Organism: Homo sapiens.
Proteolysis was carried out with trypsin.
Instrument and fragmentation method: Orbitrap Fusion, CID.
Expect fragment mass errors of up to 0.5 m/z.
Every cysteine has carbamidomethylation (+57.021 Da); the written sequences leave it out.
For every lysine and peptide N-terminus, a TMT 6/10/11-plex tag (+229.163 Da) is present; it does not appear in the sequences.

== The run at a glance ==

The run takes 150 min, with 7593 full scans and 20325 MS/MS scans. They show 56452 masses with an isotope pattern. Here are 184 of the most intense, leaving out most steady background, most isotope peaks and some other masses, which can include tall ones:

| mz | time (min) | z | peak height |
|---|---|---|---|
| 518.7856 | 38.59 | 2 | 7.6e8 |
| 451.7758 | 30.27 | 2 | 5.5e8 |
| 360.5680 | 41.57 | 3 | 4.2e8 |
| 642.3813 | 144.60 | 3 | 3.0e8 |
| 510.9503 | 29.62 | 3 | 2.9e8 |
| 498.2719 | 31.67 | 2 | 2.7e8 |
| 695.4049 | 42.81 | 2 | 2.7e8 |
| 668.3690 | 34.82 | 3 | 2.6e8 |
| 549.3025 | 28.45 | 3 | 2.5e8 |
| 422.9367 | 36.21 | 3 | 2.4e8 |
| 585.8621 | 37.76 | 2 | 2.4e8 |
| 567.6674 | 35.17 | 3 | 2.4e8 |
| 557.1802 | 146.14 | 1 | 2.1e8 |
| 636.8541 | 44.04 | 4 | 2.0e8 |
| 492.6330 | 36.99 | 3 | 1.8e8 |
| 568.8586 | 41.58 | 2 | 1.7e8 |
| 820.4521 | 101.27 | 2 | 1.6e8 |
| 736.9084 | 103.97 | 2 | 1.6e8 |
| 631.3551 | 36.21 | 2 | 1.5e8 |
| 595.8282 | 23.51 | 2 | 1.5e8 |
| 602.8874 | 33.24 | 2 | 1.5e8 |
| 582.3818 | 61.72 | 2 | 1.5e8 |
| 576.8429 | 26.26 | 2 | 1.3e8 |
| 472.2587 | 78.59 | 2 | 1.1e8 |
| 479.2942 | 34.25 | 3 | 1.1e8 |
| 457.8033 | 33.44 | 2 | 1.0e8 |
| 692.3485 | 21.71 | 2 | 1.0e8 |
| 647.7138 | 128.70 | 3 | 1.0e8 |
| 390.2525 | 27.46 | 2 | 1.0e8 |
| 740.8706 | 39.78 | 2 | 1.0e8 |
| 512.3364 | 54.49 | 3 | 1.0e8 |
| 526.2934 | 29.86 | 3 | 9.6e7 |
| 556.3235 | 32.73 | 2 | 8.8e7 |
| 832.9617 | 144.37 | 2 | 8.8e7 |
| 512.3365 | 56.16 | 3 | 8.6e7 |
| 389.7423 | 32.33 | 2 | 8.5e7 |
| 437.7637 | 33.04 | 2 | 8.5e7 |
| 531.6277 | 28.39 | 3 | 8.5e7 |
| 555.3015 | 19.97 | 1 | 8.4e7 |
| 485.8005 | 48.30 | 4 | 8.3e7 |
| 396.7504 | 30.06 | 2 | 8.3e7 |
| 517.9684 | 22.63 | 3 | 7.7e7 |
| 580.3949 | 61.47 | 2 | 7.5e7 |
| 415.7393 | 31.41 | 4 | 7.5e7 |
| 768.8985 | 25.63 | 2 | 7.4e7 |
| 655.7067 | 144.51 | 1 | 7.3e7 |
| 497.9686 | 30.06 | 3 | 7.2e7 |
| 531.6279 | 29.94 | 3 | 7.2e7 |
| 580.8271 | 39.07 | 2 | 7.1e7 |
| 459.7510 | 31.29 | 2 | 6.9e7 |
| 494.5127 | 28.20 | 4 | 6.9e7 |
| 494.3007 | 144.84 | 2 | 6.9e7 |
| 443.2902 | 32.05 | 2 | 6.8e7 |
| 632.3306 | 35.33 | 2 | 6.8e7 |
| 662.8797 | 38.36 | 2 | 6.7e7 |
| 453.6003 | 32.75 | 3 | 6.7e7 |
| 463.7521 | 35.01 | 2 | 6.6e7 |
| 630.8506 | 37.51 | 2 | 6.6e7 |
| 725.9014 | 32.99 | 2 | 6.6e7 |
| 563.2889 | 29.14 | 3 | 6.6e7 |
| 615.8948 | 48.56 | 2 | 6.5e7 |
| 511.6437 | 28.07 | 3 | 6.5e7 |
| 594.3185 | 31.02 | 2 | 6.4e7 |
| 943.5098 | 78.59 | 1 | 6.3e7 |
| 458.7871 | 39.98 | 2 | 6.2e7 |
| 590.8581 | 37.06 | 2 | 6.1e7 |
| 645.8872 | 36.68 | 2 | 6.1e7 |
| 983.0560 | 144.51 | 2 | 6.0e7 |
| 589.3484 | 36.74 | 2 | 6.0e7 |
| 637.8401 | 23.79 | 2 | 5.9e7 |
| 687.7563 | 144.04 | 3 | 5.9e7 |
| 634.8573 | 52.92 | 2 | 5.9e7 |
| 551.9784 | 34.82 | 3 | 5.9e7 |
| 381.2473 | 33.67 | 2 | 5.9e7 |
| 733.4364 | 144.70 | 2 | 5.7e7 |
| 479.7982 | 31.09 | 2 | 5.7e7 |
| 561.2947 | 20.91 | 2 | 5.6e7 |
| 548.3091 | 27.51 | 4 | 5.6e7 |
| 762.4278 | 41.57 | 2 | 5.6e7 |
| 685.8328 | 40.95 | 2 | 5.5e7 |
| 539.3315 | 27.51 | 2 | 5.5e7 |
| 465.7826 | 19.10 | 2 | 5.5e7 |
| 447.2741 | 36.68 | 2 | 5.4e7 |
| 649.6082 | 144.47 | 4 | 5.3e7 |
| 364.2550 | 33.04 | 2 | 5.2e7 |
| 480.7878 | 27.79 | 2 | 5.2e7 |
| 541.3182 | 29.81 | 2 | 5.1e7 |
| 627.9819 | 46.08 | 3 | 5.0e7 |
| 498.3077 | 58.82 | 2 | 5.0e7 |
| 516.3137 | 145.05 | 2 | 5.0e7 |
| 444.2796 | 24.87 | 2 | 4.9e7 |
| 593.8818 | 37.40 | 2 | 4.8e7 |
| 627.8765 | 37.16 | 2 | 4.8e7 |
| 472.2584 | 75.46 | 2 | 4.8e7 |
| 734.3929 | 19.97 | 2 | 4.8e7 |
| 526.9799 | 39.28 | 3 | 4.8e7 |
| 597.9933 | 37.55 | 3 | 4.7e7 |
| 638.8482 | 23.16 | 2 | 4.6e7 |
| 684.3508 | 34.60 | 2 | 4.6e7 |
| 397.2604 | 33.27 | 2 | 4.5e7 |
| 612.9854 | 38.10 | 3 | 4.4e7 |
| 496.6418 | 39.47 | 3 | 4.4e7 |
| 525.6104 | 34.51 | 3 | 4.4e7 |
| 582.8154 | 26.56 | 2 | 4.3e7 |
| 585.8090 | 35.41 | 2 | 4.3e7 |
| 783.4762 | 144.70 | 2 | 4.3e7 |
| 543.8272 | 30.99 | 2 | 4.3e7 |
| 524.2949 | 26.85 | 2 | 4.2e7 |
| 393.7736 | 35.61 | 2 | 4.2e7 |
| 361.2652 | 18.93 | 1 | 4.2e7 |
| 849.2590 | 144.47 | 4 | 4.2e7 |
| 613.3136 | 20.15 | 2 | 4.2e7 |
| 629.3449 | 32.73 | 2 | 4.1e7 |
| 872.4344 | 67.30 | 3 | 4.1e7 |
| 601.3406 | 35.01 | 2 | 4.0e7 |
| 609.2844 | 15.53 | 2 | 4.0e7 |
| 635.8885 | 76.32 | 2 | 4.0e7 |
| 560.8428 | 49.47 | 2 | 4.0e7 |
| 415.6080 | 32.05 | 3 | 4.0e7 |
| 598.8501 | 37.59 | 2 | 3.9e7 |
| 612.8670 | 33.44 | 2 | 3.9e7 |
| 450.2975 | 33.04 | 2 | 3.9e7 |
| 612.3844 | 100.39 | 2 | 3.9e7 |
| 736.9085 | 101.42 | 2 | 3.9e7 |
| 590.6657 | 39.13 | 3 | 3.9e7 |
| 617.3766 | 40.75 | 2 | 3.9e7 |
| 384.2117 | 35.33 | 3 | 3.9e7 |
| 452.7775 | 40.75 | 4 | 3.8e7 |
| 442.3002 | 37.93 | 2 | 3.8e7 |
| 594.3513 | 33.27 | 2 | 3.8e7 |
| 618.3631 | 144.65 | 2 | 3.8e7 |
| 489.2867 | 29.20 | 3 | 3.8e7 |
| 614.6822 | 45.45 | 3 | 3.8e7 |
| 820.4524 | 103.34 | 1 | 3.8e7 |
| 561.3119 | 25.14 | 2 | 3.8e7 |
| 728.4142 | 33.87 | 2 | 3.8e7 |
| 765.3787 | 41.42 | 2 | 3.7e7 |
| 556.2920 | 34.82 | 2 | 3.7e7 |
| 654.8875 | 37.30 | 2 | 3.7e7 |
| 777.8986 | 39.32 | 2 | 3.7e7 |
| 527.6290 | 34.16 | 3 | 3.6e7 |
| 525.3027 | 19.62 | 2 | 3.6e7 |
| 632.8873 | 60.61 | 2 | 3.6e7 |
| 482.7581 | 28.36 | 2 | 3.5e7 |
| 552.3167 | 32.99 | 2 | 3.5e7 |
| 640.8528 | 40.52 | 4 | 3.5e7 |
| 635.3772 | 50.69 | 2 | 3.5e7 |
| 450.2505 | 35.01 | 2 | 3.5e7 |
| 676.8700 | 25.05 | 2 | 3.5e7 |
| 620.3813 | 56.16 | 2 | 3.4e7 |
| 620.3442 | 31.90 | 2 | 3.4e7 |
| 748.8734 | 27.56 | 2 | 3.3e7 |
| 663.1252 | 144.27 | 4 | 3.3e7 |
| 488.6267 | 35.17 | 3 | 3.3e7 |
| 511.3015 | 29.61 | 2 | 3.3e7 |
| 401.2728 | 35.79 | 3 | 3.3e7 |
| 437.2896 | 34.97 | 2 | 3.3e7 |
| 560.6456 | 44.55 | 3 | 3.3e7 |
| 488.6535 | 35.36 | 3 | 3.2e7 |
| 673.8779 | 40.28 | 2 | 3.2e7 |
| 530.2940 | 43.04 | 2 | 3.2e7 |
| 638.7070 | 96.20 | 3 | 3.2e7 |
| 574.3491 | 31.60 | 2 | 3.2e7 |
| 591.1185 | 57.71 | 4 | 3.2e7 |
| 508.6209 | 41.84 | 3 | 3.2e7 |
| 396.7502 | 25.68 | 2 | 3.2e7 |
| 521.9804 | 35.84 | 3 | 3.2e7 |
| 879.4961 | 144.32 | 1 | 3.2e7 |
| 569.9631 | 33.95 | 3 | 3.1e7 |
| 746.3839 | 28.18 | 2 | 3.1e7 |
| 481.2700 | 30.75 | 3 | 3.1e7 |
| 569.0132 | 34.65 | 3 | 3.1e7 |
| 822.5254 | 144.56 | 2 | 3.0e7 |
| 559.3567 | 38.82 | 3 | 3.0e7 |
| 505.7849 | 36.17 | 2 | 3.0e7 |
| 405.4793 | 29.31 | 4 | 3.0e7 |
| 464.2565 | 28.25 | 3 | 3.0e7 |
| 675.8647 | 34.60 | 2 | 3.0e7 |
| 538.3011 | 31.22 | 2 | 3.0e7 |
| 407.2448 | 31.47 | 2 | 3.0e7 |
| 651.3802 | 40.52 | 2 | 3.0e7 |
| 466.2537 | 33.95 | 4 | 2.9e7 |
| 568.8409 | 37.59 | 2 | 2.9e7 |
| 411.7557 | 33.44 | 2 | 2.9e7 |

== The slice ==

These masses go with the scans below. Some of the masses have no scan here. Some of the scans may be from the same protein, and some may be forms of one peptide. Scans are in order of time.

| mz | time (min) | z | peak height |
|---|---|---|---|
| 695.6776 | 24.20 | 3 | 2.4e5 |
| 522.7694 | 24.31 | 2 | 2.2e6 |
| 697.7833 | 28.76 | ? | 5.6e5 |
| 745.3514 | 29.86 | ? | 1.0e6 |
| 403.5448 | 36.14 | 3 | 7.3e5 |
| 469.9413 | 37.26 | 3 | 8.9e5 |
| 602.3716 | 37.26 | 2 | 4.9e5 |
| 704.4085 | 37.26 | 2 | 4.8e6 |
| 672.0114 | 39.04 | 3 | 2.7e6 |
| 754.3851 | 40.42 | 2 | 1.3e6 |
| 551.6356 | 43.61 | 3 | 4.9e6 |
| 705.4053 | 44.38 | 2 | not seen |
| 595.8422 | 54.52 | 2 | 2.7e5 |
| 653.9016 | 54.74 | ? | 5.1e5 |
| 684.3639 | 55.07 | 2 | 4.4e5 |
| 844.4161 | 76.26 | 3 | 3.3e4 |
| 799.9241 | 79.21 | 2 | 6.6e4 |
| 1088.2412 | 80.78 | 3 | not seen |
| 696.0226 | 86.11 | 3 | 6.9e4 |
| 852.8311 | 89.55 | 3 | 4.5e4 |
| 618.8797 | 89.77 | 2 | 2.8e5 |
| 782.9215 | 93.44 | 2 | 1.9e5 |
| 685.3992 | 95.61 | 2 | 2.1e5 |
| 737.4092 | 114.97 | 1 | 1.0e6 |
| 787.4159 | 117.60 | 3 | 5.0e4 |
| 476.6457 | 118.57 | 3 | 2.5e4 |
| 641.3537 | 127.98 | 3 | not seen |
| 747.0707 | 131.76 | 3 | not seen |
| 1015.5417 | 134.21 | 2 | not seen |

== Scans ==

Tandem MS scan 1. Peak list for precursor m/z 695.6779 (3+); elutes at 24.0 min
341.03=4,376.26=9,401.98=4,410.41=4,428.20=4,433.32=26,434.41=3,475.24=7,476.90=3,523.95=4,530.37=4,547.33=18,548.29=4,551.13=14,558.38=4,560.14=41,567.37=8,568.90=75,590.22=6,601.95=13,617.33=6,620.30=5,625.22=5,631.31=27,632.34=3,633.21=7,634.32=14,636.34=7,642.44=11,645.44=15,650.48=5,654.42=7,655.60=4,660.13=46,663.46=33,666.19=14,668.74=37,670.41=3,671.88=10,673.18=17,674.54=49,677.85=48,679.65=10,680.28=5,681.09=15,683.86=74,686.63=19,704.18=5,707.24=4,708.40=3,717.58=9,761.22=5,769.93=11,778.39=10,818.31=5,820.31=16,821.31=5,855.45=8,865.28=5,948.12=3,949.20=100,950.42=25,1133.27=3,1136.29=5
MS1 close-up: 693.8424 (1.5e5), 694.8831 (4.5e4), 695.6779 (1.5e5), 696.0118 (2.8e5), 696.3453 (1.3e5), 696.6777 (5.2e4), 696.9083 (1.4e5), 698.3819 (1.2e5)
Annotation:
y_1 +K: 376.26
y_3 +NG: 547.33
y_4 +S: 634.32
y_6 +SG: 778.39
y_8^2 +SS: 476.90
y_10^2 +PS: 568.90
y_11^2 +E: 633.21
b_3 +M(+15.99)NE: 620.30
b_4 +S: 707.24
b_5 +L: 820.31
b_8^2 +EPS: 567.37
b_10^2 +SS: 654.42
b_13^2 +SGS: 769.93
y_3-17: 530.37
y_4-17: 617.33
b_9-18^2: 601.95
b_10-18^2: 645.44
b_12-18^2: 717.58
y_2 or y_7^2: 433.32
y_3 isotope: 548.29
b_5 isotope: 821.31
Assignment: M(+15.99)NESLEPSSSSGSNGK (confidence 99%)

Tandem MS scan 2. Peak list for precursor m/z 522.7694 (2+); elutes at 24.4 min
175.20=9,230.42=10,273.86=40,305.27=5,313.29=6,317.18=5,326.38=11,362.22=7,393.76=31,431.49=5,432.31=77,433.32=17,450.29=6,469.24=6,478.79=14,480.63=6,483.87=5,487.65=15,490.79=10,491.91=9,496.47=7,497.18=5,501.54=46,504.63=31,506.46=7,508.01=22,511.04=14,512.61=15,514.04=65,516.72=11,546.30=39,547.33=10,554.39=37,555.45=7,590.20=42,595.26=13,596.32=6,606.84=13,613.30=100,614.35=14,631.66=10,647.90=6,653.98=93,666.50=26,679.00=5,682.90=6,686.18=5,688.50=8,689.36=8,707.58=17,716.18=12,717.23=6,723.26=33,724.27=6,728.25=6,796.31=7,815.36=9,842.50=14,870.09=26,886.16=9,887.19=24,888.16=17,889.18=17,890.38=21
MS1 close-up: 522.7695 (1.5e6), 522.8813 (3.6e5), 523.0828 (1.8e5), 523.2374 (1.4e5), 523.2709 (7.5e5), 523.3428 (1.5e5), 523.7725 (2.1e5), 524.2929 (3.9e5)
Annotation:
y_1 +R: 175.20
y_4 +AGF: 450.29
y_5 +Y: 613.30
y_6 +D: 728.25
b_1 +S: 317.18
b_2 +D: 432.31
b_3 +Y: 595.26
b_4 +A: 666.50
b_5 +G: 723.26
y_2-17: 305.27
y_3-17: 362.22
precursor-18^2: 514.04
b_2 isotope: 433.32
y_5 isotope: 614.35
b_5 isotope: 724.27
Assignment: SDYAGFR (confidence 99%)

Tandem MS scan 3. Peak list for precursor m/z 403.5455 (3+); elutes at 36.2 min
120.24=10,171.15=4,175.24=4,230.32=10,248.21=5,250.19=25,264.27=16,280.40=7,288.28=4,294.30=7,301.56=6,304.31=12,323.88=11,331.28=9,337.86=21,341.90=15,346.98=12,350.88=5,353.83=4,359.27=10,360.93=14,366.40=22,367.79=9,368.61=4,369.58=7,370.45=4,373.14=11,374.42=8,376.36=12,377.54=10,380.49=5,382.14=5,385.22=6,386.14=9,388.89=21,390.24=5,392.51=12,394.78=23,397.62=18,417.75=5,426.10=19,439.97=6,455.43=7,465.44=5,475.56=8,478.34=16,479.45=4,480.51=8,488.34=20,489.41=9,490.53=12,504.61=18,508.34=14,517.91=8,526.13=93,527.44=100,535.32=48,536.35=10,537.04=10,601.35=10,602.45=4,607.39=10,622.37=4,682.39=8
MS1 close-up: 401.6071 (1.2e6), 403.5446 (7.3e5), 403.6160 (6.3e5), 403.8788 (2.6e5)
Annotation:
y_1 +R: 175.24
y_3 +VG: 331.28
y_4 +F: 478.34
y_5 +G: 535.32
y_6 +F: 682.39
y_6^2: 341.90
b_1 +C: 390.24
b_2 +H: 527.44
b_2^2: 264.27
b_3^2 +F: 337.86
b_4^2 +G: 366.40
b_5^2 +F: 439.97
b_7^2 +VG: 517.91
immonium F: 120.24
y_4 isotope: 479.45
y_5 isotope: 536.35
Assignment: CHFGFVGR (confidence 99%)

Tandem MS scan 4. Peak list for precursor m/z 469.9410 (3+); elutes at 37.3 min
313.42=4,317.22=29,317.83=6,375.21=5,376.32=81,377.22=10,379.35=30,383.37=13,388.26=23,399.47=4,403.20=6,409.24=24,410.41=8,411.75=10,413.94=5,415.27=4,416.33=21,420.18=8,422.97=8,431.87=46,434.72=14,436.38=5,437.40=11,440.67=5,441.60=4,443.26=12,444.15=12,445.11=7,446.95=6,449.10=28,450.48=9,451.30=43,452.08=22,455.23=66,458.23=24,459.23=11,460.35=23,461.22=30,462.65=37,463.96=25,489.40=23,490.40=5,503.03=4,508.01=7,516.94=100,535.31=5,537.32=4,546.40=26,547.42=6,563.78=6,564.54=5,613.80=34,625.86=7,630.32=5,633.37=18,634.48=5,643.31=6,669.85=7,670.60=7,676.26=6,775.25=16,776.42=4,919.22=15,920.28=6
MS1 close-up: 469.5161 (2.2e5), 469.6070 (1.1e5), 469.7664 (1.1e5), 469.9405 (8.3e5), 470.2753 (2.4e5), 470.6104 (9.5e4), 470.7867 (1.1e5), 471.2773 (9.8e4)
Annotation:
y_1 +K: 376.32
y_2 +L: 489.40
y_3 +G: 546.40
y_4 +S: 633.37
b_4: 676.26
b_5^2 +V: 388.26
b_6^2 +S: 431.87
b_7^2 +G: 460.35
b_8^2 +L: 516.94
b_5-18^2: 379.35
b_7-18^2: 451.30
b_1 or y_4^2: 317.22
precursor-18^3: 463.96
y_1 isotope: 377.22
y_2 isotope: 490.40
y_3 isotope: 547.42
y_4 isotope: 634.48
Assignment: SEETVSGLK (confidence 99%)

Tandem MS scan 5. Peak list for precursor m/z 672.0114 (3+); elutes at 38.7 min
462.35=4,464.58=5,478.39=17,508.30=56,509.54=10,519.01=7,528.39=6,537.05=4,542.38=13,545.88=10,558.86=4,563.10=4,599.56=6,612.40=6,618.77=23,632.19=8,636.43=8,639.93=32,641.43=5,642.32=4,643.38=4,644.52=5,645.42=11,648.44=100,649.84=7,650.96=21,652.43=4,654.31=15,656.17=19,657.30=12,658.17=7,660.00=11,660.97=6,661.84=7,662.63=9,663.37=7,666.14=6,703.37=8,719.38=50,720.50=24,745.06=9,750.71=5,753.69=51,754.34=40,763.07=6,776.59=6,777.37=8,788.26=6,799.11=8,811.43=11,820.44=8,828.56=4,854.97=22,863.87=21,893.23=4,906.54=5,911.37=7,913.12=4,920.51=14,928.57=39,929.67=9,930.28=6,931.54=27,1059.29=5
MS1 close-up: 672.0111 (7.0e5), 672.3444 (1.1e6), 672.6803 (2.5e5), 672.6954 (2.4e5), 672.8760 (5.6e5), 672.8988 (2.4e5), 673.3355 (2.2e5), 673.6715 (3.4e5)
Annotation:
y_4: 462.35
y_6 +GI: 632.19
y_7 +S: 719.38
y_9 +PD: 931.54
y_13^2: 753.69
b_2 +YD: 508.30
b_5^2 +YQR: 478.39
b_6^2 +Q: 542.38
b_8^2 +PD: 648.44
b_11^2 +SGI: 777.37
b_12^2 +S: 820.44
b_13^2 +S: 863.87
b_14^2 +I: 920.51
y_13-18^2: 745.06
b_13-18^2: 854.97
y_14^2 or b_12-18^2: 811.43
Assignment: YDYQRQPDSGISSIR (confidence 99%)

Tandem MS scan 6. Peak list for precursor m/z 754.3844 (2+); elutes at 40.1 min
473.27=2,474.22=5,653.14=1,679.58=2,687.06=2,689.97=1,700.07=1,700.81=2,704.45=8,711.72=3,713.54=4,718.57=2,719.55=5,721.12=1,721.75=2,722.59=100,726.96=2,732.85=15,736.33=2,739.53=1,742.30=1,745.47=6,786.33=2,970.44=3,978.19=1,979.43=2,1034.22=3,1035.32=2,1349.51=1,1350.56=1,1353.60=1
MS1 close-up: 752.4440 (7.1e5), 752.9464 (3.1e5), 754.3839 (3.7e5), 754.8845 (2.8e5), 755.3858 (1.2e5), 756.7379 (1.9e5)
Annotation:
b_2 +ED: 474.22
b_4 +M(+15.99)T: 722.59
b_4-18: 704.45
precursor-18^2: 745.47
Assignment: EDM(+15.99)TPLNLSSR (confidence 60%)

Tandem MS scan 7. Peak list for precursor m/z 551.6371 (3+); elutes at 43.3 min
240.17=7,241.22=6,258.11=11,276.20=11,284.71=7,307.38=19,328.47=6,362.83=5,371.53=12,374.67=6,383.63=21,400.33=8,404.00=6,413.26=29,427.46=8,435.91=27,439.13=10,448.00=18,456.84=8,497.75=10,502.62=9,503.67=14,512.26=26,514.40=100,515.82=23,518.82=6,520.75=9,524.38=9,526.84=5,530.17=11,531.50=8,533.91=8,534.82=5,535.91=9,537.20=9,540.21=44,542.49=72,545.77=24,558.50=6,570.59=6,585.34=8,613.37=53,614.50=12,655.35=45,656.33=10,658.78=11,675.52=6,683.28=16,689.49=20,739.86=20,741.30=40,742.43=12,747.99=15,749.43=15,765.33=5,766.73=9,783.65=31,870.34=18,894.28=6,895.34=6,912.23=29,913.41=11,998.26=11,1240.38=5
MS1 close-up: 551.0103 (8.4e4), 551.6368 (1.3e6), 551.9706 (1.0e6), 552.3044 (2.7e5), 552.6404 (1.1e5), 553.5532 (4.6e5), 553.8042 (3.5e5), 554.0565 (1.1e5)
Annotation:
y_2 +TR: 276.20
y_3 +H: 413.26
y_4 +E: 542.49
y_5 +L: 655.35
y_5^2: 328.47
y_6 +Q: 783.65
y_7^2 +E: 456.84
y_8^2 +Q: 520.75
y_9^2 +V: 570.59
b_2 +GL: 400.33
b_3 +N: 514.40
b_4 +V: 613.37
b_4^2: 307.38
b_5 +Q: 741.30
b_6 +E: 870.34
b_6^2: 435.91
b_10^2: 689.49
b_11^2 +T: 739.86
y_6-18: 765.33
y_7-17: 895.34
a_4: 585.34
precursor-18^3: 545.77
b_4 isotope: 614.50
y_5 isotope: 656.33
b_5 isotope: 742.43
Assignment: GLNVQEQLEHTR (confidence 99%)

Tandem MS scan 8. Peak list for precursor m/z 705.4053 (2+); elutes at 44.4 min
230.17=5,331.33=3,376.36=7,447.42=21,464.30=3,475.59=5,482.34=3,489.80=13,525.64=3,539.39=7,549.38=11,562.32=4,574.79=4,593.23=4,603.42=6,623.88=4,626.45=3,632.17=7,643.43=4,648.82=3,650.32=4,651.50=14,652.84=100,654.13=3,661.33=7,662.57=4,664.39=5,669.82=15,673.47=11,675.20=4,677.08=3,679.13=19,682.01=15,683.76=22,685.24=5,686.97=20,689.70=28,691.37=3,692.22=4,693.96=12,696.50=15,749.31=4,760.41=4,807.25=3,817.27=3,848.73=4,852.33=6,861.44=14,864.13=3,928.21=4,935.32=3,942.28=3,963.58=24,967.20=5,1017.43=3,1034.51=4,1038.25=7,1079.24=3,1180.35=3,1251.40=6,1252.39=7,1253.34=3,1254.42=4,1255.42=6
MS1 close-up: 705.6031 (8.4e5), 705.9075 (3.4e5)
Annotation:
y_1 +K: 376.36
y_4 +GAV: 603.42
b_2 +YA: 464.30
b_3 +E: 593.23
b_7: 935.32
b_8 +V: 1034.51
precursor-18^2: 696.50
Assignment: YAEDVGAVK (confidence 90%)

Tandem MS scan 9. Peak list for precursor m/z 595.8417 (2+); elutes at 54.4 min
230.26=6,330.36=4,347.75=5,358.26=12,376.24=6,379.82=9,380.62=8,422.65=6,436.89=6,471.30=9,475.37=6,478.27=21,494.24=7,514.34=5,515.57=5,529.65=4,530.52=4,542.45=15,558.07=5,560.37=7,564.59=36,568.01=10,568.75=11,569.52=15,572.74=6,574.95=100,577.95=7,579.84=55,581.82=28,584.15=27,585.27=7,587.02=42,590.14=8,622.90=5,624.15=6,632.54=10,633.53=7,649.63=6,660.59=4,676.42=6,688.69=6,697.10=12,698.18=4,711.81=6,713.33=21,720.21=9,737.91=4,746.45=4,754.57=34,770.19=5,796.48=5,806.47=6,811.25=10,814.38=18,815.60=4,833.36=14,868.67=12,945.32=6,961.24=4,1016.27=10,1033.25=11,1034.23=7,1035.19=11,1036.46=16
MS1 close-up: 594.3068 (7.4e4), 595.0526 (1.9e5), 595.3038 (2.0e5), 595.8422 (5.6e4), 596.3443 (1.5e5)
Annotation:
y_4: 478.27
y_6 +LE: 720.21
y_7 +L: 833.36
b_1 +Q: 358.26
b_2 +L: 471.30
b_3 +L: 584.15
b_4 +E: 713.33
b_5 +T: 814.38
b_6 +M: 945.32
b_7 +A: 1016.27
y_5-17: 590.14
b_5-18: 796.48
precursor-18^2: 587.02
b_3 isotope: 585.27
Assignment: QLLETMAR (confidence 99%)

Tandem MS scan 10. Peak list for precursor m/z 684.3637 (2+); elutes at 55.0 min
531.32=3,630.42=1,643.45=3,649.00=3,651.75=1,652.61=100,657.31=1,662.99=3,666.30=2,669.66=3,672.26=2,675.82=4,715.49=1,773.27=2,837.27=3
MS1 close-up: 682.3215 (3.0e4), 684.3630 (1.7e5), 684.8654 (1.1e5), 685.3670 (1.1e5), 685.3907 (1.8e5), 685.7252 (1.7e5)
Annotation:
y_7: 837.27
b_3 +TSL: 531.32
Assignment: TSLPSPM(+15.99)FSR (confidence 60%)

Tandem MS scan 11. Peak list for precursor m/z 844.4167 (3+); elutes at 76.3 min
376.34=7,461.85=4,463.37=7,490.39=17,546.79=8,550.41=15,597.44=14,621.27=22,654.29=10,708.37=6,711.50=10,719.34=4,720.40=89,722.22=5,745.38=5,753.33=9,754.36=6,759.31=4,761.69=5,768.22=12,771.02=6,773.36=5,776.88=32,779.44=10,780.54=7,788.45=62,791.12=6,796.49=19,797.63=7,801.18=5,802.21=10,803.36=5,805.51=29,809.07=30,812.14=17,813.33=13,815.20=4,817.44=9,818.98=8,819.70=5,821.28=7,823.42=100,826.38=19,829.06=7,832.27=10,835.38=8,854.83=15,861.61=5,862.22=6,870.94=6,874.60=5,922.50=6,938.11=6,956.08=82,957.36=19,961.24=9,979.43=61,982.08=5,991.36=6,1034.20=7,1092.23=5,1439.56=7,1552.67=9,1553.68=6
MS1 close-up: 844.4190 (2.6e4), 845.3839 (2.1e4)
Annotation:
y_1 +K: 376.34
y_2 +S: 463.37
y_3 +S: 550.41
y_5 +SA: 708.37
y_6 +N(+0.98): 823.42
y_7 +V: 922.50
y_7^2: 461.85
y_8 +G: 979.43
y_8^2: 490.39
y_9^2 +I: 546.79
y_15^2: 788.45
y_16^2 +F: 862.22
b_4: 722.22
b_5 +S: 809.07
b_12: 1439.56
b_12^2: 720.40
b_13 +I: 1552.67
b_13^2: 776.88
b_14^2 +G: 805.51
b_15^2 +V: 854.83
b_18^2 +N(+0.98)SA: 991.36
y_15-18^2: 779.44
b_12-18^2: 711.50
b_14-18^2: 796.49
y_4 or b_3: 621.27
y_18^2 or b_17^2: 956.08
b_13 isotope: 1553.68
Assignment: M(+15.99)EDTSFPSGGNAIGVN(+0.98)SASSK (confidence 98%)

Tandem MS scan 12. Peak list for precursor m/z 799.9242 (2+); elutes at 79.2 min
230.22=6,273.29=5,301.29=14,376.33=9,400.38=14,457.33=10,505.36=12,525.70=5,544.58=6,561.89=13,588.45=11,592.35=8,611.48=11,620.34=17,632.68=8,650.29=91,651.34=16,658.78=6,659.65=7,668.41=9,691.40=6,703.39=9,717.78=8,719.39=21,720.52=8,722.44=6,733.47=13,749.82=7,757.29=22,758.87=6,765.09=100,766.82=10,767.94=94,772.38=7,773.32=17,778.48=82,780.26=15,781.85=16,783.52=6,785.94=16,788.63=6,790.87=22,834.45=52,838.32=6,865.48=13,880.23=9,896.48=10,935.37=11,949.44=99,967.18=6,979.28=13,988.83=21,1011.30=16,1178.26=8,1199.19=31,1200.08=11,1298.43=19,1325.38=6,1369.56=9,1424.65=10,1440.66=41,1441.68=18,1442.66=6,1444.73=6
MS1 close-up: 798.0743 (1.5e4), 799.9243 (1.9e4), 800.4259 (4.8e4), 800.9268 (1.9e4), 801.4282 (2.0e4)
Annotation:
y_5: 650.29
y_6 +D: 765.09
y_7 +D: 880.23
y_8 +V: 979.28
y_10 +GY: 1199.19
y_11 +V: 1298.43
b_1 +A: 301.29
b_2 +V: 400.38
b_3 +G: 457.33
b_4 +Y: 620.34
b_5 +V: 719.39
b_6 +D: 834.45
b_7 +D: 949.44
b_10 +TQF: 1325.38
b_11 +V: 1424.65
a_1: 273.29
a_4: 592.35
a_5: 691.40
precursor-18^2: 790.87
y_5 isotope: 651.34
b_5 isotope: 720.52
y_10 isotope: 1200.08
Assignment: AVGYVDDTQFVR (confidence 99%)

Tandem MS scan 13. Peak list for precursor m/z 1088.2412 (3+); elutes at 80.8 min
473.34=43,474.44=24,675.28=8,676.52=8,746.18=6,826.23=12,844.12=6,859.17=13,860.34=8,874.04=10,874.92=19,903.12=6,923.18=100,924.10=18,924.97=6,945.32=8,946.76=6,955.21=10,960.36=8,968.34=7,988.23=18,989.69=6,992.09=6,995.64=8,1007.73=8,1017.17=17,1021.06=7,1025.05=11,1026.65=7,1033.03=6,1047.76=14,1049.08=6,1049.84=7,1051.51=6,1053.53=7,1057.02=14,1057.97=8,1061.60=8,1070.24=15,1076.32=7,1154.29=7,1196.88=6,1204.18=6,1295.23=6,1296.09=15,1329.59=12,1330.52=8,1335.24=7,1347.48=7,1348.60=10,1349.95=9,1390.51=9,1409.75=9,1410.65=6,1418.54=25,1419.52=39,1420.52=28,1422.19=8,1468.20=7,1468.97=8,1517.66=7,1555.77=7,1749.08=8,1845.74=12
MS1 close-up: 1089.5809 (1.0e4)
Annotation:
y_14^2: 826.23
y_15^2 +P: 874.92
y_16^2 +P: 923.18
b_5: 675.28
b_6 +A: 746.18
b_12: 1347.48
b_13 +A: 1418.54
b_23^2: 1196.88
y_8-18: 1007.73
b_12-18: 1329.59
Assignment: TDGGDALSEQSGAPPPSTLVQGPQGKPGR (confidence 90%)

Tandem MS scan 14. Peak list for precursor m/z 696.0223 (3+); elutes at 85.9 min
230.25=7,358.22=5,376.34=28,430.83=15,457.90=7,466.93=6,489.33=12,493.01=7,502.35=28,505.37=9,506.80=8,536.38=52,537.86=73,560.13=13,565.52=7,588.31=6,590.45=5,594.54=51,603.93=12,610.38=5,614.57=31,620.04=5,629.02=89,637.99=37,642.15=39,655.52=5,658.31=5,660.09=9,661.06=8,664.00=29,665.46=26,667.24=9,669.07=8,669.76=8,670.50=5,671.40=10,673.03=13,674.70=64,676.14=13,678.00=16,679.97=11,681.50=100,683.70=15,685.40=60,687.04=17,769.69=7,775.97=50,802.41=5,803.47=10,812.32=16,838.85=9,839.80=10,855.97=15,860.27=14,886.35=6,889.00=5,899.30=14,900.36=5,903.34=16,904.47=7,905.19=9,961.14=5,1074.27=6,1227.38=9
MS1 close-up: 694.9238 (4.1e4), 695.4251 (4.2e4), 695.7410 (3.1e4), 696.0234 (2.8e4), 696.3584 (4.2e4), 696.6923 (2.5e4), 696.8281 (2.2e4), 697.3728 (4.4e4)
Annotation:
y_1 +K: 376.34
y_2 +C: 536.38
y_4 +LY: 812.32
y_5 +S: 899.30
y_6^2 +L: 506.80
b_7^2: 466.93
b_8^2 +A: 502.35
b_9 +A: 1074.27
b_9^2: 537.86
b_10^2 +L: 594.54
b_11^2 +S: 637.99
b_13^2 +LY: 775.97
b_14^2 +C: 855.97
y_1-18: 358.22
b_7-18^2: 457.90
b_11-18^2: 629.02
b_12-18^2: 685.40
y_5 isotope: 900.36
Assignment: DQEGDSAAALSLYCK (confidence 90%)

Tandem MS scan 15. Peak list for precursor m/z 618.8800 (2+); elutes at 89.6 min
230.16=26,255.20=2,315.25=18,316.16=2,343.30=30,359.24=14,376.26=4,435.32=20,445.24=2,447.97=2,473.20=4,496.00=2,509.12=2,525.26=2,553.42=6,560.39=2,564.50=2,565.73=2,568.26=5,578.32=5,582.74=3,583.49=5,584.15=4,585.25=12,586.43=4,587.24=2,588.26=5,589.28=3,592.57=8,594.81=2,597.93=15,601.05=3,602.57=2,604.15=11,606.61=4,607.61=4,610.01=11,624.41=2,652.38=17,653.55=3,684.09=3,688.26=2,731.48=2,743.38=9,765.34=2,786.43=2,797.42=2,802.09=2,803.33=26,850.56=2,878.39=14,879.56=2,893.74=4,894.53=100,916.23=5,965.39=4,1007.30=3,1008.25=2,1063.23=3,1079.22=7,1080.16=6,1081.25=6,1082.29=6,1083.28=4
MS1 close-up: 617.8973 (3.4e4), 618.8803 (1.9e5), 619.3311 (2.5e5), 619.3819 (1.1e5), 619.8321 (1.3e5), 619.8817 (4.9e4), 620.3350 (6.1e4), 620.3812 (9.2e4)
Annotation:
y_3 +SPR: 359.24
y_5 +PE: 585.25
y_8 +PLV: 894.53
b_1 +L: 343.30
b_3 +PL: 553.42
b_4 +V: 652.38
y_2-17: 255.20
y_5-17: 568.26
b_5-18: 731.48
a_1: 315.25
a_6: 850.56
precursor-18^2: 610.01
y_5 isotope: 586.43
b_4 isotope: 653.55
Assignment: LPLVPESPR (confidence 99%)

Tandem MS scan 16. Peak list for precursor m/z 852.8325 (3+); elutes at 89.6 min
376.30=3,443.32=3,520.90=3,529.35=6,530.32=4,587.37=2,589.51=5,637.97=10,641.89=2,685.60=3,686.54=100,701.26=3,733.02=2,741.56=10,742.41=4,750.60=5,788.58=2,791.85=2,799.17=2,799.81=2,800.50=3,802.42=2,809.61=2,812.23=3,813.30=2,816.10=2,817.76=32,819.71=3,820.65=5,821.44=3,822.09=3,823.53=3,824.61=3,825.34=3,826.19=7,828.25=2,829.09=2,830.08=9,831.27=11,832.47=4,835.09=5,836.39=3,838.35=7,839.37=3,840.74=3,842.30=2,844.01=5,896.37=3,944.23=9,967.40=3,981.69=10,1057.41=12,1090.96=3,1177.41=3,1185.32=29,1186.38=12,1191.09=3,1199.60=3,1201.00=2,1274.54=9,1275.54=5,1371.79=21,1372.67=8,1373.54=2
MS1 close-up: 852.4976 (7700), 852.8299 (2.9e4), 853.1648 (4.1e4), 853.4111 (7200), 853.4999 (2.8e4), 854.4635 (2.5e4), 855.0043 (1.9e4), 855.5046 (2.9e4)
Annotation:
y_3 +YKK: 896.37
y_4 +A: 967.40
y_7 +PPL: 1274.54
y_7^2: 637.97
y_8 +P: 1371.79
y_8^2: 686.54
b_6: 701.26
b_7 +E: 830.08
b_8 +N: 944.23
b_10 +IQ: 1185.32
b_15^2: 831.27
b_17^2 +YK: 1090.96
b_7-18: 812.23
b_9 or y_15^2: 1057.41
b_10 isotope: 1186.38
y_7 isotope: 1275.54
y_8 isotope: 1372.67
Assignment: AAASGNENIQPPPLAYKK (confidence 99%)

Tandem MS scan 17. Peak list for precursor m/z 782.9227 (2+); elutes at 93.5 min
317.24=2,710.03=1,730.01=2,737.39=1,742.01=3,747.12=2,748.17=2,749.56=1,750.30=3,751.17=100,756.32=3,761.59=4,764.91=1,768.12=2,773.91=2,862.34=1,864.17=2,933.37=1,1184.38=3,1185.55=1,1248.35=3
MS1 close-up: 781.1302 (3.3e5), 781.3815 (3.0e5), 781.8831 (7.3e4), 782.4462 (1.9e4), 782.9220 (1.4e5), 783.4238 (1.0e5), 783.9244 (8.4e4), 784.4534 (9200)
Annotation:
y_6: 748.17
y_12: 1248.35
b_1 +S: 317.24
b_6-18: 742.01
precursor-18^2: 773.91
Assignment: SPAM(+15.99)AGGLFAIER (confidence 90%)

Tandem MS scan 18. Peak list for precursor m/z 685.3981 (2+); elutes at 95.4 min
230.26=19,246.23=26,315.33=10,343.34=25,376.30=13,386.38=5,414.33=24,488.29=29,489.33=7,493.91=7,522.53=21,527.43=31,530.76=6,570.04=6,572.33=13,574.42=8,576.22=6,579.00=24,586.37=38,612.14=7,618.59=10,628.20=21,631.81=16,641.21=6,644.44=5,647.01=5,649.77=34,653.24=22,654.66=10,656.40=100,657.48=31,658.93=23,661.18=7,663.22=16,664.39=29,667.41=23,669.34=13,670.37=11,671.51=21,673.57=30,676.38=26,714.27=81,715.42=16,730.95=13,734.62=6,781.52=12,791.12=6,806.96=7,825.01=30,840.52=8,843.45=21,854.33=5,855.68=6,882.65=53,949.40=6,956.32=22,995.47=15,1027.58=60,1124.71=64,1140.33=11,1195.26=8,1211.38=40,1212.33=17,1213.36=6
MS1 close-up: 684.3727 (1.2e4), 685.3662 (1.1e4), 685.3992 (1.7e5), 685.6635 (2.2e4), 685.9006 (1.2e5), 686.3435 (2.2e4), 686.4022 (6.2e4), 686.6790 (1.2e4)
Annotation:
y_2 +AR: 246.23
y_4 +LE: 488.29
y_6 +PE: 714.27
y_7 +E: 843.45
y_9 +AL: 1027.58
b_1 +L: 343.34
b_2 +A: 414.33
b_3 +L: 527.43
b_4 +E: 656.40
b_6 +PE: 882.65
b_8 +LE: 1124.71
a_1: 315.33
a_2: 386.38
precursor-18^2: 676.38
y_4 isotope: 489.33
b_4 isotope: 657.48
y_6 isotope: 715.42
Assignment: LALEPELEAR (confidence 99%)

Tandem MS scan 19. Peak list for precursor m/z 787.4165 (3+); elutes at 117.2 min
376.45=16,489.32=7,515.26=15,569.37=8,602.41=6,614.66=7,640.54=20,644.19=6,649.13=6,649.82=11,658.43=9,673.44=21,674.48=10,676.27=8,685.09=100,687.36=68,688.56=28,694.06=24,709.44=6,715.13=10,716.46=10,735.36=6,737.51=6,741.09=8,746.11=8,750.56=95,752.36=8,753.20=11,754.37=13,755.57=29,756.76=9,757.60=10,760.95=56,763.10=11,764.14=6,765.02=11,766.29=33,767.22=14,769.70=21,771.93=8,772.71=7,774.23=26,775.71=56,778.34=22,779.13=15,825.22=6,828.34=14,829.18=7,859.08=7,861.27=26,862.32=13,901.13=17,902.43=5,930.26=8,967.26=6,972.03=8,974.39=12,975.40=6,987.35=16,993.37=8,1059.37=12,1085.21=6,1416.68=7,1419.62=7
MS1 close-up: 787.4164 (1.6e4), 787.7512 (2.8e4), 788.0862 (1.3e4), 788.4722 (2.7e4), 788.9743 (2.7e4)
Annotation:
y_4: 687.36
y_5 +S: 774.23
y_6 +S: 861.27
y_7 +I: 974.39
b_6: 967.26
b_8^2 +CT: 614.66
b_9^2 +S: 658.43
b_10^2 +A: 694.06
b_11^2 +I: 750.56
y_12-18^2: 769.70
b_9-18^2: 649.13
b_10-18^2: 685.09
b_13-18^2: 828.34
y_6 isotope: 862.32
y_7 isotope: 975.40
Assignment: QQGFNYCTSAISSPLTK (confidence 90%)

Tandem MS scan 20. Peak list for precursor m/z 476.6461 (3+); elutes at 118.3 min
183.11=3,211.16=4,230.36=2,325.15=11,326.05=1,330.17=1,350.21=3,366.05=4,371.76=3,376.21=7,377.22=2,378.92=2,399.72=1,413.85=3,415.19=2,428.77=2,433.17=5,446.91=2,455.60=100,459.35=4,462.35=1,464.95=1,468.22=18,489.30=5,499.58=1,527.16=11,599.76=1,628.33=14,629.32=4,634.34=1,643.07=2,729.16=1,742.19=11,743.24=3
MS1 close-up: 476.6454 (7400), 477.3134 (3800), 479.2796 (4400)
Annotation:
y_1 +K: 376.21
y_2 +I: 489.30
y_4^2 +PI: 350.21
b_6^2: 413.85
b_8^2 +II: 527.16
y_1 isotope: 377.22
Assignment: SIIEGPIIK (confidence 90%)

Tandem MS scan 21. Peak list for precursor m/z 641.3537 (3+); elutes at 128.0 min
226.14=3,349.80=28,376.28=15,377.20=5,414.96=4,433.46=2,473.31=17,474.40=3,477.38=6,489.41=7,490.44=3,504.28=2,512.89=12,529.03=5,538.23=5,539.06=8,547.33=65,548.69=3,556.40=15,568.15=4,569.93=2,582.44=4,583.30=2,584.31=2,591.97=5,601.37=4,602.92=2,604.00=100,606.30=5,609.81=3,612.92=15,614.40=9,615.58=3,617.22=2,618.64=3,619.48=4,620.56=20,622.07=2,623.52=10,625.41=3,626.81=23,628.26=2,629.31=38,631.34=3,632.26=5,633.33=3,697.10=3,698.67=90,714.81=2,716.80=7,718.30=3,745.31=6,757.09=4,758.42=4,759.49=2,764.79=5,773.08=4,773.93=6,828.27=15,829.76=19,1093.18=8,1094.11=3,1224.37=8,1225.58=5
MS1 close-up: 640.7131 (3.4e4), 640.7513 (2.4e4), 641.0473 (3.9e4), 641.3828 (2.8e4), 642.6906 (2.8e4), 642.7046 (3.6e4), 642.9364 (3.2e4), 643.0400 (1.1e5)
Annotation:
y_1 +K: 376.28
y_2 +P: 473.31
y_3 +Q: 601.37
y_4 +P: 698.67
y_4^2: 349.80
b_7^2: 512.89
b_8^2 +S: 556.40
b_9 +L: 1224.37
b_9^2: 612.92
b_12^2 +PQP: 773.93
b_8-18^2: 547.33
b_9-18^2: 604.00
y_1 isotope: 377.20
y_2 isotope: 474.40
Assignment: CSSEFLASLPQPK (confidence 99%)

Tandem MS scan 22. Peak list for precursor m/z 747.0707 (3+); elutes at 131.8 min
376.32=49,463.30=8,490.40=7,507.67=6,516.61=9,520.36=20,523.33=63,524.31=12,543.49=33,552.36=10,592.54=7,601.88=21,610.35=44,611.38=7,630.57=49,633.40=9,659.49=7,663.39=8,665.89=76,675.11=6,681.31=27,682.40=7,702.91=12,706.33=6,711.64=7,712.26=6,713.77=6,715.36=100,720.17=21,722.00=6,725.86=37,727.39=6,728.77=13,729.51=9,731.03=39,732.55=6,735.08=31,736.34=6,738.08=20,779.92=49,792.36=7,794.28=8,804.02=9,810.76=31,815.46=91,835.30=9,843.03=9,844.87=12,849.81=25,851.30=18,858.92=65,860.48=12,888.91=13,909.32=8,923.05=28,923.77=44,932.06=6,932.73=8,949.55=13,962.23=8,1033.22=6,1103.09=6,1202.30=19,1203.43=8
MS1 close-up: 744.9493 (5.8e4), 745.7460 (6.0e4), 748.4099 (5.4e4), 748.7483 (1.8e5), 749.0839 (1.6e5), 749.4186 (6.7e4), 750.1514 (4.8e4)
Annotation:
y_1 +K: 376.32
y_2 +F: 523.33
y_3 +S: 610.35
y_4 +A: 681.31
y_6 +VE: 909.32
b_6: 860.48
b_9^2 +ATA: 552.36
b_10^2 +V: 601.88
b_11^2 +G: 630.57
b_12^2 +A: 665.89
b_13^2 +V: 715.36
b_14^2 +E: 779.92
b_15^2 +A: 815.46
b_16^2 +S: 858.92
b_17^2 +F: 932.73
y_4-18: 663.39
y_5-18: 792.36
b_9-18^2: 543.49
b_13-18^2: 706.33
b_17-18^2: 923.77
y_2 isotope: 524.31
y_3 isotope: 611.38
y_4 isotope: 682.40
Assignment: TSDPTEATAVGAVEASFK (confidence 99%)

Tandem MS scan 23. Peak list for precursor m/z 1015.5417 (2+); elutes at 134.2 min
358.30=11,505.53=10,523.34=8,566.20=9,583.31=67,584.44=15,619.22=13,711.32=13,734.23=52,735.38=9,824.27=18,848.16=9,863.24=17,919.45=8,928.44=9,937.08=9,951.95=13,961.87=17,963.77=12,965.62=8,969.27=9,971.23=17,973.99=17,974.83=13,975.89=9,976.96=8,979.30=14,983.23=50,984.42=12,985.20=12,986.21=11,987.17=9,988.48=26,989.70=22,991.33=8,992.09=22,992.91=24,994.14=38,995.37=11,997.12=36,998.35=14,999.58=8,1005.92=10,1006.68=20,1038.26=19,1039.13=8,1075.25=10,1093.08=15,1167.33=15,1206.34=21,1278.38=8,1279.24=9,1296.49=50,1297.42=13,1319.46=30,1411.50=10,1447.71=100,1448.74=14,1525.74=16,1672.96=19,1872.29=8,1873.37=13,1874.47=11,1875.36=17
Annotation:
y_5: 583.31
y_6 +Q: 711.32
y_7 +L: 824.27
y_9 +TL: 1038.26
y_10 +E: 1167.33
y_11 +E: 1296.49
y_12 +D: 1411.50
y_13 +N: 1525.74
b_3 +QFN: 619.22
b_4 +D: 734.23
b_5 +E: 863.24
b_6 +E: 992.09
b_7 +T: 1093.08
b_8 +L: 1206.34
b_9 +L: 1319.46
b_10 +Q: 1447.71
y_5-17: 566.20
y_8-18: 919.45
b_7-18: 1075.25
precursor-18^2: 1006.68
y_5 isotope: 584.44
b_4 isotope: 735.38
y_9 isotope: 1039.13
y_11 isotope: 1297.42
b_10 isotope: 1448.74
Assignment: QFNDEETLLQPPLTR (confidence 99%)

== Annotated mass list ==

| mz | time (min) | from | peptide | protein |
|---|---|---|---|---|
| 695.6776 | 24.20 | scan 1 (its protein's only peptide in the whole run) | M(+15.99)NESLEPSSSSGSNGK | RAB3D (rests on one peptide) |
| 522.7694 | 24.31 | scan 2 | SDYAGFR | SMCHD1 |
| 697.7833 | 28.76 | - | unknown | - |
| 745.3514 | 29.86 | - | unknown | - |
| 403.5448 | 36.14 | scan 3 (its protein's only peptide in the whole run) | CHFGFVGR | MEGF8 (rests on one peptide) |
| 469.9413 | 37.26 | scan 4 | SEETVSGLK | CPSF1 |
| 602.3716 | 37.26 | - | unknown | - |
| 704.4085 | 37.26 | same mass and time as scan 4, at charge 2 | SEETVSGLK | CPSF1 |
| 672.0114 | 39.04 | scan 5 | YDYQRQPDSGISSIR | RPN1 |
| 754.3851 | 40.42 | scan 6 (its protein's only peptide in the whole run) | EDM(+15.99)TPLNLSSR (uncertain) | WIZ, if the peptide is right (rests on one peptide) |
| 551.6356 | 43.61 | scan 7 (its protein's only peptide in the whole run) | GLNVQEQLEHTR | CHD2 (rests on one peptide) |
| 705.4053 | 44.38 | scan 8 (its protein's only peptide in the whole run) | YAEDVGAVK | CWC25 (rests on one peptide) |
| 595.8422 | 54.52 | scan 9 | QLLETMAR | OSBPL1A |
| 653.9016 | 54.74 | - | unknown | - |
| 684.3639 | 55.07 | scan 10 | TSLPSPM(+15.99)FSR (uncertain) | OSBPL1A, if the peptide is right |
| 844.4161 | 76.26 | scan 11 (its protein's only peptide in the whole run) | M(+15.99)EDTSFPSGGNAIGVN(+0.98)SASSK | ENAH (rests on one peptide) |
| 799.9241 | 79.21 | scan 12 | AVGYVDDTQFVR | HLA-A |
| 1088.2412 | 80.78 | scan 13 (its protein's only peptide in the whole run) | TDGGDALSEQSGAPPPSTLVQGPQGKPGR | C1QL1 (rests on one peptide) |
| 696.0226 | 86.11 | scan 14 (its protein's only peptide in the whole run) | DQEGDSAAALSLYCK | ULK3 (rests on one peptide) |
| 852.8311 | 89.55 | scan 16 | AAASGNENIQPPPLAYKK | RAB3GAP2 |
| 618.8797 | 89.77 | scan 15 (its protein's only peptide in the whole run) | LPLVPESPR | ZC3HC1 (rests on one peptide) |
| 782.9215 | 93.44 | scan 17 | SPAM(+15.99)AGGLFAIER | GALNT7 |
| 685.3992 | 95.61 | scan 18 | LALEPELEAR | RPN1 |
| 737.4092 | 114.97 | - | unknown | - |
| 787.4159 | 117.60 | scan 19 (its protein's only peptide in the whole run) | QQGFNYCTSAISSPLTK | AKAP13 (rests on one peptide) |
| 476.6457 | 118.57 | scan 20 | SIIEGPIIK | SMCHD1 |
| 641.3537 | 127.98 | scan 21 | CSSEFLASLPQPK | SHPK |
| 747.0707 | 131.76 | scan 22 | TSDPTEATAVGAVEASFK | PKM |
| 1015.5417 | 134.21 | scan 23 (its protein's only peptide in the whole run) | QFNDEETLLQPPLTR | STX17 (rests on one peptide) |

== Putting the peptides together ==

- Scans 2 and 20: 2 peptides of Structural maintenance of chromosomes flexible hinge domain-containing protein 1 (SMCHD1, A6NHR9). These scans cover residues 51-57 and 1350-1358 of its 2005 residues.
- Scans 5 and 18: 2 peptides of Dolichyl-diphosphooligosaccharide--protein glycosyltransferase subunit 1 (RPN1, P04843). These scans cover residues 71-80 and 264-278 of its 607 residues.